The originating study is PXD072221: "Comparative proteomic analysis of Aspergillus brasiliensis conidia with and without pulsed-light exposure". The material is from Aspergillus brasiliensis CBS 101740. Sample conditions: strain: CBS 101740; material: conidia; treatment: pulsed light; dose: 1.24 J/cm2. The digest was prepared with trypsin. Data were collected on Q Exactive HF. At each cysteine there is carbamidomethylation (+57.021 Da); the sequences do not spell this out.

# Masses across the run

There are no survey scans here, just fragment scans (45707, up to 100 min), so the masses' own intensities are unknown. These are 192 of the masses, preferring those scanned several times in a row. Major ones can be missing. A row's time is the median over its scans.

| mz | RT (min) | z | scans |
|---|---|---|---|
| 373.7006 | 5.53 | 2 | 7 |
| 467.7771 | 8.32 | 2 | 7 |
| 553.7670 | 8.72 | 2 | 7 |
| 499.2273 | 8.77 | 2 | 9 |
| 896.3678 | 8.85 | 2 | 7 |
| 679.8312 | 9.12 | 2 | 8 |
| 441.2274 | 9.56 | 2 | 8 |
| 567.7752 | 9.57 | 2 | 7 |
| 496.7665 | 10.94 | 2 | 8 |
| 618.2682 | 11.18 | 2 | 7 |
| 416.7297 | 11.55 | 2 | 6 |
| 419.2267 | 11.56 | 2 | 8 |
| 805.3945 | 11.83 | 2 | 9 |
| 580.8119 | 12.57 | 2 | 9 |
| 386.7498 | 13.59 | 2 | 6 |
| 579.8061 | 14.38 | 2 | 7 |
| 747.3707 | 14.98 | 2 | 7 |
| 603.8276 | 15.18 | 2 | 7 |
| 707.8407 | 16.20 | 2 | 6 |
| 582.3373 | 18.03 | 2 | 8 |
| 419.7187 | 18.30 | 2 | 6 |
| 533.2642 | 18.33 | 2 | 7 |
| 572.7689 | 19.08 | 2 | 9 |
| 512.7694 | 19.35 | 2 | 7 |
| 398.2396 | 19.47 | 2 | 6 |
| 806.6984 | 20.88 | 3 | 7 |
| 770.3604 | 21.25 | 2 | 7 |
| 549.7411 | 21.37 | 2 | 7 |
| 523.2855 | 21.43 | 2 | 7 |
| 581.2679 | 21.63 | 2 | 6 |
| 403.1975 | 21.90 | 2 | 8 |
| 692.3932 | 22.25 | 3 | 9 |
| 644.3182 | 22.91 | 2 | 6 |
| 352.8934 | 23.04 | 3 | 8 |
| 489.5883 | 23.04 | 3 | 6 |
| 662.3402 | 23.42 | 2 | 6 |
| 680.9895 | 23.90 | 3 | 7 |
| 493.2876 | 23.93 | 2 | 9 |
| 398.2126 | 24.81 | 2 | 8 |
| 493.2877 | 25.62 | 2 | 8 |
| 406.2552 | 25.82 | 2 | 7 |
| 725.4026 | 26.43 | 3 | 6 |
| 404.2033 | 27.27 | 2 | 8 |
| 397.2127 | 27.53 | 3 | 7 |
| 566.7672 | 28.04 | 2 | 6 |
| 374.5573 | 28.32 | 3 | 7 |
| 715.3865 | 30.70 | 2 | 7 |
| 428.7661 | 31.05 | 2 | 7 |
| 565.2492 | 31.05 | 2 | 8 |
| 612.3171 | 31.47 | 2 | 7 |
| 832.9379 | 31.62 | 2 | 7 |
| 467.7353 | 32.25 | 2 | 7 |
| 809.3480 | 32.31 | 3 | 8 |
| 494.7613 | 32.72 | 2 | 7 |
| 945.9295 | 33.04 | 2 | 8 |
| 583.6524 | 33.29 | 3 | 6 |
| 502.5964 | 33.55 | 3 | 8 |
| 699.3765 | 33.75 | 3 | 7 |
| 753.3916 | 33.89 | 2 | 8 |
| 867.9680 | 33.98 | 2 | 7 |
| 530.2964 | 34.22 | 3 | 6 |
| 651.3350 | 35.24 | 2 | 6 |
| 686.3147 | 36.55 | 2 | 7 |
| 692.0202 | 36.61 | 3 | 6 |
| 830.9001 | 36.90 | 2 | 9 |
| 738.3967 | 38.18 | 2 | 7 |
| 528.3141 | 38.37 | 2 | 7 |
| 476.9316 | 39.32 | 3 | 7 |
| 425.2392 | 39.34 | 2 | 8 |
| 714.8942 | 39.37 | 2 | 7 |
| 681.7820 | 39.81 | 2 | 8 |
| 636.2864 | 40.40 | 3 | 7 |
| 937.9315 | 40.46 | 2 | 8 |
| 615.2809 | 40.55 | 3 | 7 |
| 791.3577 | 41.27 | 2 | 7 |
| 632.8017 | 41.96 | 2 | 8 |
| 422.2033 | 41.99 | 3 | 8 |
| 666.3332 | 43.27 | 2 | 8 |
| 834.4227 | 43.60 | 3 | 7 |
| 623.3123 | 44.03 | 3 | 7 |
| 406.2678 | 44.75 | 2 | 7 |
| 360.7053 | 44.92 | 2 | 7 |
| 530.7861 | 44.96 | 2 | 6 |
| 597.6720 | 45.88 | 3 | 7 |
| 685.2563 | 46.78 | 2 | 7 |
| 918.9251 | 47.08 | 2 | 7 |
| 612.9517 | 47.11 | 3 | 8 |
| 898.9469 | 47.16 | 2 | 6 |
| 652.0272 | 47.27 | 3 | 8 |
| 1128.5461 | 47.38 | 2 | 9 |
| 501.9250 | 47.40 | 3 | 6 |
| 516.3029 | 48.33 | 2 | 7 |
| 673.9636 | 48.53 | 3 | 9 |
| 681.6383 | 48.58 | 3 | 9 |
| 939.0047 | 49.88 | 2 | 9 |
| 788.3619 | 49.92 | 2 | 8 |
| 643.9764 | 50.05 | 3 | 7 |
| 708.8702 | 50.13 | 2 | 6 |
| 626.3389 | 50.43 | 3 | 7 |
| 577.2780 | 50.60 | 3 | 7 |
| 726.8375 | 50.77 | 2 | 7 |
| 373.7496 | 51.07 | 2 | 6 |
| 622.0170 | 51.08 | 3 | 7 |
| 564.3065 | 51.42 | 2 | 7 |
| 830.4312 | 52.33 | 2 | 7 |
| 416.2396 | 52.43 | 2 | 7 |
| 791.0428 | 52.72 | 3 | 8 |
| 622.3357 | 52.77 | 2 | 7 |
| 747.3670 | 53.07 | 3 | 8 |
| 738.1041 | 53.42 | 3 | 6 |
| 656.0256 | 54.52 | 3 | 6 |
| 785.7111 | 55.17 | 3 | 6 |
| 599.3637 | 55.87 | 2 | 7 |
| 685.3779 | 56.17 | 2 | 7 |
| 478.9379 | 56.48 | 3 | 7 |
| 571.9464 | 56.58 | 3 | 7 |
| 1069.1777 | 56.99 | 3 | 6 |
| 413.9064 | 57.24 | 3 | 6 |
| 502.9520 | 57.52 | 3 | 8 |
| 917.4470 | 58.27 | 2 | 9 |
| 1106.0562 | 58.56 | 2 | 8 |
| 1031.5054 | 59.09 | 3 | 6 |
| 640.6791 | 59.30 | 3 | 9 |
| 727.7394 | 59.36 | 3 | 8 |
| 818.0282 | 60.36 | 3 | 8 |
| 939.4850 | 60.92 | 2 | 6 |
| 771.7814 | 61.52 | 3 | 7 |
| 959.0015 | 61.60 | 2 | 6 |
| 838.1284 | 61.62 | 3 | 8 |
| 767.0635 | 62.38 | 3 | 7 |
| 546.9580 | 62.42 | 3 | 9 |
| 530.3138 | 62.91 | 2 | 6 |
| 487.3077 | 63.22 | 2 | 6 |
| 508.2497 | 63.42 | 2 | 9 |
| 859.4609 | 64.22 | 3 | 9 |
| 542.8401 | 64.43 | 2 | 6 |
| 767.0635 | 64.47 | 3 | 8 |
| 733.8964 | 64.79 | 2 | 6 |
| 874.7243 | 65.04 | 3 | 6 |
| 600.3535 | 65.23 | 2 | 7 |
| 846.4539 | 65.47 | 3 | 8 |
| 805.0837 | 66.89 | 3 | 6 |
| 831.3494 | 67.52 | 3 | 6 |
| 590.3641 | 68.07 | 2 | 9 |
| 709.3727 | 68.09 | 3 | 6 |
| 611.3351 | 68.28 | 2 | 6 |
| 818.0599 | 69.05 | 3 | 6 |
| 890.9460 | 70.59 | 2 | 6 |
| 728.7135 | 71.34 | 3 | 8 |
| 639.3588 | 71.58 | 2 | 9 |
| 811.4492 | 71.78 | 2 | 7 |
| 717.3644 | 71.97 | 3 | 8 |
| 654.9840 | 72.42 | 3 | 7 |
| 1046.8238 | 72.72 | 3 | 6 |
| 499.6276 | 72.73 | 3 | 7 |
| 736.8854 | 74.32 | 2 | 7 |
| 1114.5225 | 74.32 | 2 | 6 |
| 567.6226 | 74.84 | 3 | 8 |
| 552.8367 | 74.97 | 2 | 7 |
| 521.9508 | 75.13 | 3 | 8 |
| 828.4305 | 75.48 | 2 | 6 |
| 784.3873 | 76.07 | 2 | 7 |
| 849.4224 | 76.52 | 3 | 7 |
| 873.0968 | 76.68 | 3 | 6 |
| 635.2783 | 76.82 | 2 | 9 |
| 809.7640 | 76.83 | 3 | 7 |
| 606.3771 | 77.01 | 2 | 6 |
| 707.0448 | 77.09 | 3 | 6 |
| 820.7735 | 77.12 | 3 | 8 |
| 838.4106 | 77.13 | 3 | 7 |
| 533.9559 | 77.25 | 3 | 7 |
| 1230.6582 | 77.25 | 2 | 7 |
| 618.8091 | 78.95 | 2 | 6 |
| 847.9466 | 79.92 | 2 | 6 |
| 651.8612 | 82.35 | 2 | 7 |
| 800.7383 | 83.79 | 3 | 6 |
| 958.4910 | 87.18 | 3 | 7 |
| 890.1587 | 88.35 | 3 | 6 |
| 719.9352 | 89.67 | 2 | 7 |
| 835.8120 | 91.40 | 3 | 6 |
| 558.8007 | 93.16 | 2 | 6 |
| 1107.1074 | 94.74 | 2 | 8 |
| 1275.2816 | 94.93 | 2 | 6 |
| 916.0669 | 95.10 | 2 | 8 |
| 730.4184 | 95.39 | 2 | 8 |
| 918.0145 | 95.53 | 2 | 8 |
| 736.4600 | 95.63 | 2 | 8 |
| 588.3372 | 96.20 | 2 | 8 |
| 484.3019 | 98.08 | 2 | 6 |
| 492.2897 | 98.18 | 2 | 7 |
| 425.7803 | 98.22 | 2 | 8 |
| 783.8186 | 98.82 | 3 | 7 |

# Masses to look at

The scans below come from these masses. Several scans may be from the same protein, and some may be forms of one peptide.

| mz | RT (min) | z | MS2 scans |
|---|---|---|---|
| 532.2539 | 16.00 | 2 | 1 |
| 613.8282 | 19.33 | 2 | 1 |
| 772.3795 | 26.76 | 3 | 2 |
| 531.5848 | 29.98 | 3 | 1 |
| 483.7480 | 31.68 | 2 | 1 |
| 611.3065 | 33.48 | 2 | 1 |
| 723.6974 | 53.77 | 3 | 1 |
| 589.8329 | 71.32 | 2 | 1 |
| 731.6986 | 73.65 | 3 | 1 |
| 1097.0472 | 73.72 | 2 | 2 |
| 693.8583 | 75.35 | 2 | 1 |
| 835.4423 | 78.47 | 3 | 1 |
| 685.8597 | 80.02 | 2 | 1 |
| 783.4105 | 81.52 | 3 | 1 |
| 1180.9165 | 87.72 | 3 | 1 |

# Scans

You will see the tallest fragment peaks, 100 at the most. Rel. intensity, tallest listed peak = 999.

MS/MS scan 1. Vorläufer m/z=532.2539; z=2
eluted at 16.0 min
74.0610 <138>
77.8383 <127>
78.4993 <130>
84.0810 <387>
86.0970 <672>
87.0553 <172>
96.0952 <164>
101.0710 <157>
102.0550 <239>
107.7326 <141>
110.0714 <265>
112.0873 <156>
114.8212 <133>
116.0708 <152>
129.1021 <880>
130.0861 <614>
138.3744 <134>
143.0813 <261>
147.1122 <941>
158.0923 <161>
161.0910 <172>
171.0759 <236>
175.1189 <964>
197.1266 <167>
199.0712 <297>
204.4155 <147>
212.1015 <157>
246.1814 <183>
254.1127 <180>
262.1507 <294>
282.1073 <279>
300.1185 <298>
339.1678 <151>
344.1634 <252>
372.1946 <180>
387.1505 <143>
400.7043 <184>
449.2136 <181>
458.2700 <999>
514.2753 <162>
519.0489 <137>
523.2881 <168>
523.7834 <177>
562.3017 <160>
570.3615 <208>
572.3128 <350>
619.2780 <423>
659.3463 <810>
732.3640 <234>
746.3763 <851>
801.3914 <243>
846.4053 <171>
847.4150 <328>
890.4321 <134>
Interpreted peaks:
mz,ion
175.12,y1
262.15,y2
458.27,y4
572.31,y5
659.35,y6
746.38,y7
847.42,y8
158.09,y1-NH3
199.07,b2-H2O
300.12,b3-H2O
387.15,b4-H2O
102.06,a1
74.06,Imm-T
87.06,Imm-N
112.09,Imm-R-NH3
Proposed sequence: (ac)-SSTSSNPVSR
How sure: high

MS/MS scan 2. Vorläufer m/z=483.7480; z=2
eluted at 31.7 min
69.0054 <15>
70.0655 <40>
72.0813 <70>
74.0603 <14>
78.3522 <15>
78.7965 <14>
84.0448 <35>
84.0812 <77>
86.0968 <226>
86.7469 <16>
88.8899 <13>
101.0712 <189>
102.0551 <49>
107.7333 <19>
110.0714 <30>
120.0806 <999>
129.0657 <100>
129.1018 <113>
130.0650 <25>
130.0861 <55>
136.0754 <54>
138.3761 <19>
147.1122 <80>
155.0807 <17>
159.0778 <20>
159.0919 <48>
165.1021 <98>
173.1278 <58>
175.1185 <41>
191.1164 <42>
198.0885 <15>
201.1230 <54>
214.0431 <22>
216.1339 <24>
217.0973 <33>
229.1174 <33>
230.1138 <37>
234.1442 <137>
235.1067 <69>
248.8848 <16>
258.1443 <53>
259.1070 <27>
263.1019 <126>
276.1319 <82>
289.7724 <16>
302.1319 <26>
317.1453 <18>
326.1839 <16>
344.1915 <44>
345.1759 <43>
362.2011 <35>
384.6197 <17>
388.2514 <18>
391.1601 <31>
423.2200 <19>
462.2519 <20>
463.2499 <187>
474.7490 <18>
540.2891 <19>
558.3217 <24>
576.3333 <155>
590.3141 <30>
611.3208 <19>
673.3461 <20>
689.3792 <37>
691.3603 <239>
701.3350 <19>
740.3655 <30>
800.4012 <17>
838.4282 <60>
Interpreted peaks:
mz,ion
147.11,y1
234.14,y2
362.20,y3
463.25,y4
576.33,y5
691.36,y6
838.43,y7
129.07,b2
276.13,b3
391.16,b4
129.10,y1-H2O
130.09,y1-NH3
216.13,y2-H2O
344.19,y3-H2O
345.18,y3-NH3
558.32,y5-H2O
673.35,y6-H2O
101.07,a2
201.12,int DI-CO
229.12,int DI
230.11,int TQ
235.11,int FD-CO
263.10,int FD
317.15,int TQS
74.06,Imm-T
84.04,Imm-Q-NH3
84.08,Imm-K-NH3
86.10,Imm-L/I
120.08,Imm-F
Proposed sequence: GAFDITQSK
How sure: high

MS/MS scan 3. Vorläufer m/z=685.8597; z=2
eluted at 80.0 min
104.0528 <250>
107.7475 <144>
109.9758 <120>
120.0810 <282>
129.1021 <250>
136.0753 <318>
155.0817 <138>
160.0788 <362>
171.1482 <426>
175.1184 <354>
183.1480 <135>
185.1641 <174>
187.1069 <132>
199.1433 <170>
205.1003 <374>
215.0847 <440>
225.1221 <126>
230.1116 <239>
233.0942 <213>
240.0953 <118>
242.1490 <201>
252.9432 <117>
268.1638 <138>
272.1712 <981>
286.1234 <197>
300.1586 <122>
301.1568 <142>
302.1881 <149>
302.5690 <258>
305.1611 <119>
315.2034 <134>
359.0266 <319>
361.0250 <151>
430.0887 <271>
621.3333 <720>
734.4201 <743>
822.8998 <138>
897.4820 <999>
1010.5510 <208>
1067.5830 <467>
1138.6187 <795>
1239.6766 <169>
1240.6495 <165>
Interpreted peaks:
mz,ion
175.12,y1
621.33,y5
734.42,y6
897.48,y7
1010.55,y8
1067.58,y9
1138.62,y10
1239.68,y11
233.09,b2
305.16,y2-NH3
215.08,b2-H2O
286.12,b3-H2O
205.10,a2
230.11,int TAG
242.15,int AGL
104.05,Imm-M
120.08,Imm-F
136.08,Imm-Y
Proposed sequence: MTAGLYLGEIFR
How sure: high

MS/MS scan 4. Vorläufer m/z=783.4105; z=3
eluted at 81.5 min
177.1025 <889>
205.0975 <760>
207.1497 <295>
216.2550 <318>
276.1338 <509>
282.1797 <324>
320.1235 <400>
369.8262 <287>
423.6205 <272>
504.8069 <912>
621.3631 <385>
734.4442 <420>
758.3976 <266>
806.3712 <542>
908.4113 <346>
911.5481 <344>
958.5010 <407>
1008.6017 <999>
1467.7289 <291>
Interpreted peaks:
mz,ion
911.55,y8
1008.60,y9
504.81,y9++
958.50,y18++
205.10,b2
320.12,b3
177.10,a2
Proposed sequence: GFDIDGVEGHDVVPPLEAILQK
How sure: low

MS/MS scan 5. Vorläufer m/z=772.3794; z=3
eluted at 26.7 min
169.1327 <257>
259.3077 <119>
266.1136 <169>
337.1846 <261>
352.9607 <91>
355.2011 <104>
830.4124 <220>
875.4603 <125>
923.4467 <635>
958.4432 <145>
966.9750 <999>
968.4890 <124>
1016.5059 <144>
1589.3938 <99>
Interpreted peaks:
mz,ion
875.46,y9
830.41,y16++
923.45,y18++
966.98,y19++
1016.51,y20++
958.44,y19-NH3++
266.11,b3-H2O
Proposed sequence: EGPVSGENNSALREPATASSSVR
How sure: low

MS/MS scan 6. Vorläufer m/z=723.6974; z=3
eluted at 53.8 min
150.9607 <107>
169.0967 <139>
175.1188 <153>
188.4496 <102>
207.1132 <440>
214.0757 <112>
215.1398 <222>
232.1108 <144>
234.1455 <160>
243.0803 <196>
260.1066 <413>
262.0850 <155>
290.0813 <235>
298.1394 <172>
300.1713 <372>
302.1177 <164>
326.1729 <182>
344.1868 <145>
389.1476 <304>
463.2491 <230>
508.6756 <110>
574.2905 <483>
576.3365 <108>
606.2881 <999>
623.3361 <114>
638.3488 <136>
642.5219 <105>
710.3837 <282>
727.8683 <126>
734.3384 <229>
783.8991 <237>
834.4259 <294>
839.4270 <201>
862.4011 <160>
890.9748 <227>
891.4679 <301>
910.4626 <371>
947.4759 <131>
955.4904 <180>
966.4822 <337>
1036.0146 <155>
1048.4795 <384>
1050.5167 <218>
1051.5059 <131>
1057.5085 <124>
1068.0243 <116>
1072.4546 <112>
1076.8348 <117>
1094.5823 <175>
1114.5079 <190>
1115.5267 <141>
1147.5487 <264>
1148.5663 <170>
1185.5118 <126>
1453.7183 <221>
Relative to scan 2, the neutral mass is about 1202.59 Da heavier. The peaks in common include that scan's y2, y4 and y5.
Interpreted peaks:
mz,ion
234.15,y2
463.25,y4
576.34,y5
966.48,y9
1094.58,y10
1453.72,y13
783.90,y14++
834.43,y15++
890.97,y16++
955.49,y17++
260.11,b2
389.15,b3
344.19,y3-H2O
891.47,y8-H2O
232.11,a2
Proposed sequence: VCEITLTEEKGAFDITQSK
How sure: high

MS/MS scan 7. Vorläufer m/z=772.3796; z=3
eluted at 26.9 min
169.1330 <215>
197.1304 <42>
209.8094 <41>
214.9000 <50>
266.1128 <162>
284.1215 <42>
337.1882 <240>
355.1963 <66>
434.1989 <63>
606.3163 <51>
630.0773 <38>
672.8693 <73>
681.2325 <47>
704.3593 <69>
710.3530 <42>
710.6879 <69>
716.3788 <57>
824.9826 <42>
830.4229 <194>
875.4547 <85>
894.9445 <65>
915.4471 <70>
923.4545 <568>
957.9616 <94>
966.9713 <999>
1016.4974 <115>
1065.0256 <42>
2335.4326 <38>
Interpreted peaks:
mz,ion
606.32,y6
875.45,y9
672.87,y13++
716.38,y14++
830.42,y16++
894.94,y17++
923.45,y18++
966.97,y19++
1016.50,y20++
1065.03,y21++
710.35,y21+++
284.12,b3
957.96,y19-H2O++
266.11,b3-H2O
710.69,y21+++ isotope
Proposed sequence: EGPVSGENNSALREPATASSSVR
How sure: fairly high

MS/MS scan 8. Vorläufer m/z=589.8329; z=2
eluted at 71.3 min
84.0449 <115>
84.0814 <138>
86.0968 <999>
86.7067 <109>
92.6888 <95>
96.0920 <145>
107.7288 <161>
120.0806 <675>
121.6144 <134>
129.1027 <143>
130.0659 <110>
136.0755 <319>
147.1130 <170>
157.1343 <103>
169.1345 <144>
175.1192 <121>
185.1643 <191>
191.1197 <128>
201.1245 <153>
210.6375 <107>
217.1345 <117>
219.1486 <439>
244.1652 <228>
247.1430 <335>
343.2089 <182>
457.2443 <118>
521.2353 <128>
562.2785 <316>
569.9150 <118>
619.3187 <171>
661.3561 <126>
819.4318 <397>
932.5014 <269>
Interpreted peaks:
mz,ion
175.12,y1
343.21,y3
619.32,y5
819.43,y7
932.50,y8
247.14,b2
219.15,a2
201.12,int IS
84.04,Imm-E-H2O
86.10,Imm-L/I
120.08,Imm-F
Proposed sequence: VFISIFEPAR
How sure: high

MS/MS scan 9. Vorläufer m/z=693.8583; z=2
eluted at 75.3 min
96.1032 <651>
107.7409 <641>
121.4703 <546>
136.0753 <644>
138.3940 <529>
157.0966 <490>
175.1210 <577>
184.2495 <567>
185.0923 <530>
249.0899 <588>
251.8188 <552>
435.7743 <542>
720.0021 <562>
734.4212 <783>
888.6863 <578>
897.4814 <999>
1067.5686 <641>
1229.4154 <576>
Compared with scan 3, the neutral mass is about 16.00 Da heavier. The peaks in common include that scan's y1, y6, y7 and y9. Moved by the same mass: scan 3's b2 to 249.09.
Interpreted peaks:
mz,ion
175.12,y1
734.42,y6
897.48,y7
1067.57,y9
249.09,b2
185.09,b2-CH4SO
136.08,Imm-Y
Proposed sequence: M(ox)TAGLYLGEIFR
How sure: fairly high

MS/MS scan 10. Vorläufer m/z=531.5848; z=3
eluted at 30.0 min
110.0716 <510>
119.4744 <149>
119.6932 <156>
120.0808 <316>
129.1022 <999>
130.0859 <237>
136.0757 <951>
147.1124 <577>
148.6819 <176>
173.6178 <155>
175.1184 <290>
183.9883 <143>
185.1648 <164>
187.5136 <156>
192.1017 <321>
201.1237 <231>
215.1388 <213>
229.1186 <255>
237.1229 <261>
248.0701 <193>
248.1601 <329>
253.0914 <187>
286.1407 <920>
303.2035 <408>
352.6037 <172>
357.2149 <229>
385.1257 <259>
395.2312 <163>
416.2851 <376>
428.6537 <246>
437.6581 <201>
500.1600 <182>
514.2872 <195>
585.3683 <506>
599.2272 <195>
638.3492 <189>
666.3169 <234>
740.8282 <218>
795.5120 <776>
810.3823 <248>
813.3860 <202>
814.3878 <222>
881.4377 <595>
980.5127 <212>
Interpreted peaks:
mz,ion
147.11,y1
248.16,y2
395.23,y3
638.35,y6
881.44,y9
980.51,y10
229.12,b2
129.10,y1-H2O
130.09,y1-NH3
201.12,a2
500.16,int DSCH
110.07,Imm-H
120.08,Imm-F
Proposed sequence: IDSCHVGADGSVFTK
How sure: high

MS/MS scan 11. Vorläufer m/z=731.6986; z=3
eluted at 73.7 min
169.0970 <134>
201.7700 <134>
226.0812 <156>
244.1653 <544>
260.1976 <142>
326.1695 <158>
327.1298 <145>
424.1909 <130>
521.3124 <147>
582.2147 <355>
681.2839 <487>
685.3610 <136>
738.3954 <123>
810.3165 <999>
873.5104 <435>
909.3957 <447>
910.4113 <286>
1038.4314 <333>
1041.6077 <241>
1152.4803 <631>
Interpreted peaks:
mz,ion
244.17,y2
873.51,y8
1041.61,y10
521.31,y10++
582.21,b5
681.28,b6
810.32,b7
909.40,b8
1038.43,b9
1152.48,b10
910.41,b17-NH3++
169.10,int PA
Proposed sequence: (ac)-SEHGEVEVENPAAAFQVLPK
How sure: fairly high

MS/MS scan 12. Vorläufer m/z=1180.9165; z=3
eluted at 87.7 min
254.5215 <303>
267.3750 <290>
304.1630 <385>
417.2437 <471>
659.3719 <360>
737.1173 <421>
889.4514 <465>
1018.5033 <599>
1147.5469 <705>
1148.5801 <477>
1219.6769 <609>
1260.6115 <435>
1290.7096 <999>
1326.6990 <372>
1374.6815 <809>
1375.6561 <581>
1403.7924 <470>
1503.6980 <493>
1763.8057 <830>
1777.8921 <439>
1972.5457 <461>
Interpreted peaks:
mz,ion
304.16,y2
417.24,y3
659.37,y5
889.45,y7
1018.50,y8
1147.55,y9
1260.61,y10
1374.68,y11
1503.70,y12
1763.81,y14
1219.68,b11
1290.71,b12
1403.79,b13
Proposed sequence: KPYLLDASFLAAIEEDPYENLEETEELLER as its M+1 isotope
How sure: fairly high

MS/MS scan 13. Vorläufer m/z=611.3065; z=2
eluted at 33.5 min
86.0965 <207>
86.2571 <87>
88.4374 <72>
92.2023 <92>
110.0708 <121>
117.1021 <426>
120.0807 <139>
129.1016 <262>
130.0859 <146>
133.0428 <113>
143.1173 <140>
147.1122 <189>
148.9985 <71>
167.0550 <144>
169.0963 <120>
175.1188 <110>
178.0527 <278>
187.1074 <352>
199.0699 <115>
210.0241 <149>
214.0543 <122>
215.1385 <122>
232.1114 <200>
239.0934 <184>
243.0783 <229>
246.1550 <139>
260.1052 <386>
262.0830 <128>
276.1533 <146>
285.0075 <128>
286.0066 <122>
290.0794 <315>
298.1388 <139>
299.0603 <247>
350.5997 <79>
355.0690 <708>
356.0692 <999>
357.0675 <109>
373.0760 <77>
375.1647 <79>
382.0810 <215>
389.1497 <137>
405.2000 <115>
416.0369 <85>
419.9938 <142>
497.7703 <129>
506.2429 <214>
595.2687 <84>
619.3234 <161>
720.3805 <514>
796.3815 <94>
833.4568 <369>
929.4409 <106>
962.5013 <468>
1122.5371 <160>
Against scan 6, the neutral mass is about 947.47 Da lighter. The peaks in common include that scan's b2 and b3. Moved by the same mass: scan 6's y10 to 147.11 (y1 here), y13 to 506.24 (y4 here).
Interpreted peaks:
mz,ion
147.11,y1
276.15,y2
405.20,y3
506.24,y4
619.32,y5
720.38,y6
833.46,y7
962.50,y8
1122.54,y9
260.11,b2
389.15,b3
129.10,y1-H2O
130.09,y1-NH3
232.11,a2
86.10,Imm-L/I
133.04,Imm-C(cam)
Proposed sequence: VCEITLTEEK
How sure: high

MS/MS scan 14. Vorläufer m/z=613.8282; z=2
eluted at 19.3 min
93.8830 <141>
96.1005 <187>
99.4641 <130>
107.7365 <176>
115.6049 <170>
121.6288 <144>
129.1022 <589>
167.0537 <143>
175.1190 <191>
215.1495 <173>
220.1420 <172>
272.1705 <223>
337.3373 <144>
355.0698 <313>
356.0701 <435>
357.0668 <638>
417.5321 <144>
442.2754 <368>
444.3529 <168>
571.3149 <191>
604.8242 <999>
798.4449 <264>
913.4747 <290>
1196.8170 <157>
Interpreted peaks:
mz,ion
175.12,y1
272.17,y2
442.28,y4
571.31,y5
798.44,y7
913.47,y8
604.82,p-H2O++
Proposed sequence: QGKDNLEGLPR
How sure: high

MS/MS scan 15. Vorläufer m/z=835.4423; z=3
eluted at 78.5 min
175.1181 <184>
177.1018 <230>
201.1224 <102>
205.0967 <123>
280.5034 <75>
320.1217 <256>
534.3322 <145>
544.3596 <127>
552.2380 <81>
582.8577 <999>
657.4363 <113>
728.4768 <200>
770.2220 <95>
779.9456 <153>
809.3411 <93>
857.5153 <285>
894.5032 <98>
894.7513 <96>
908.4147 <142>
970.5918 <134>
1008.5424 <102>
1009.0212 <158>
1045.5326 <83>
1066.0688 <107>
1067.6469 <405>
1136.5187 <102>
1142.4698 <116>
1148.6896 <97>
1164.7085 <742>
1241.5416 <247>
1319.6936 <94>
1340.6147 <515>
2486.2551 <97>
Interpreted peaks:
mz,ion
175.12,y1
544.36,y4
657.44,y5
728.48,y6
857.52,y7
970.59,y8
1067.65,y9
534.33,y9++
1164.71,y10
582.86,y10++
205.10,b2
320.12,b3
1142.47,b11
1241.54,b12
1340.61,b13
177.10,a2
Proposed sequence: GFDIDGVEGHDVVPPLEAILQKR
How sure: high

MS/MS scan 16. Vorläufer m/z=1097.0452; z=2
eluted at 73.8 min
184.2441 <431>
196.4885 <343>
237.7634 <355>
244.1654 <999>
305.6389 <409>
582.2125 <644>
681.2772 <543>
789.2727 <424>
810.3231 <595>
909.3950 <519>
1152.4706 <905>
Same neutral mass as scan 11, at another charge and at about the same time. Recurring here: scan 11's b5, b6, b7, b8, b10 and y2.
Interpreted peaks:
mz,ion
244.17,y2
582.21,b5
681.28,b6
810.32,b7
909.40,b8
1152.47,b10
Proposed sequence: (ac)-SEHGEVEVENPAAAFQVLPK
How sure: fairly high

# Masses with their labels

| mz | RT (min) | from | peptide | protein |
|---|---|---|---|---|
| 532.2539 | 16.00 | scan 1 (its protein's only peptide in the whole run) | (ac)-SSTSSNPVSR | Uncharacterized protein (A0A1L9V028) (rests on one peptide) |
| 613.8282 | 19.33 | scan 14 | QGKDNLEGLPR | Uncharacterized protein (A0A1L9UPS6) |
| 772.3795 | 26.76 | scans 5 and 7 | EGPVSGENNSALREPATASSSVR | Uncharacterized protein (A0A1L9UPS6) |
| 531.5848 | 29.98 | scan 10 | IDSCHVGADGSVFTK | Phosphotransferase (A0A1L9UUM8) |
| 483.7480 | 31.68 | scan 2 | GAFDITQSK | Phosphotransferase (A0A1L9UUM8) |
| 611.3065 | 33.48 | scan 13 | VCEITLTEEK | Phosphotransferase (A0A1L9UUM8) |
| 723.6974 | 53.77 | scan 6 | VCEITLTEEKGAFDITQSK | Phosphotransferase (A0A1L9UUM8) |
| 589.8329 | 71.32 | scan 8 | VFISIFEPAR | NADP-dependent oxidoreductase domain-containing protein (A0A1L9UK47) |
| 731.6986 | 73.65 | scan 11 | (ac)-SEHGEVEVENPAAAFQVLPK | Small ribosomal subunit protein uS7 domain-containing protein (A0A1L9URN2) |
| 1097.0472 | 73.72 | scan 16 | (ac)-SEHGEVEVENPAAAFQVLPK | Small ribosomal subunit protein uS7 domain-containing protein (A0A1L9URN2) |
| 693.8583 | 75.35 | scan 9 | M(ox)TAGLYLGEIFR | Phosphotransferase (A0A1L9UUM8) |
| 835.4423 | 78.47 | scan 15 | GFDIDGVEGHDVVPPLEAILQKR | Phosphotransferase (A0A1L9UUM8) |
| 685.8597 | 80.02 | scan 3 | MTAGLYLGEIFR | Phosphotransferase (A0A1L9UUM8) |
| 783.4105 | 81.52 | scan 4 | GFDIDGVEGHDVVPPLEAILQK (uncertain) | Phosphotransferase (A0A1L9UUM8), if the peptide is right |
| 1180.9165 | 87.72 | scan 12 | KPYLLDASFLAAIEEDPYENLEETEELLER as its M+1 isotope | Phosphotransferase (A0A1L9UUM8) |

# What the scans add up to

- Scans 2, 3, 6, 9, 10, 12, 13 and 15: 7 peptides of Phosphotransferase (ASPBRDRAFT_37727, A0A1L9UUM8). These scans cover residues 94-112, 177-199, 301-312, 337-366 and 408-422 of its 490 residues. Scan 4 may belong here too.
- Scans 7 and 14: 2 peptides of Uncharacterized protein (ASPBRDRAFT_53722, A0A1L9UPS6). These scans cover residues 87-109 and 128-138 of its 143 residues. Scan 5 may belong here too.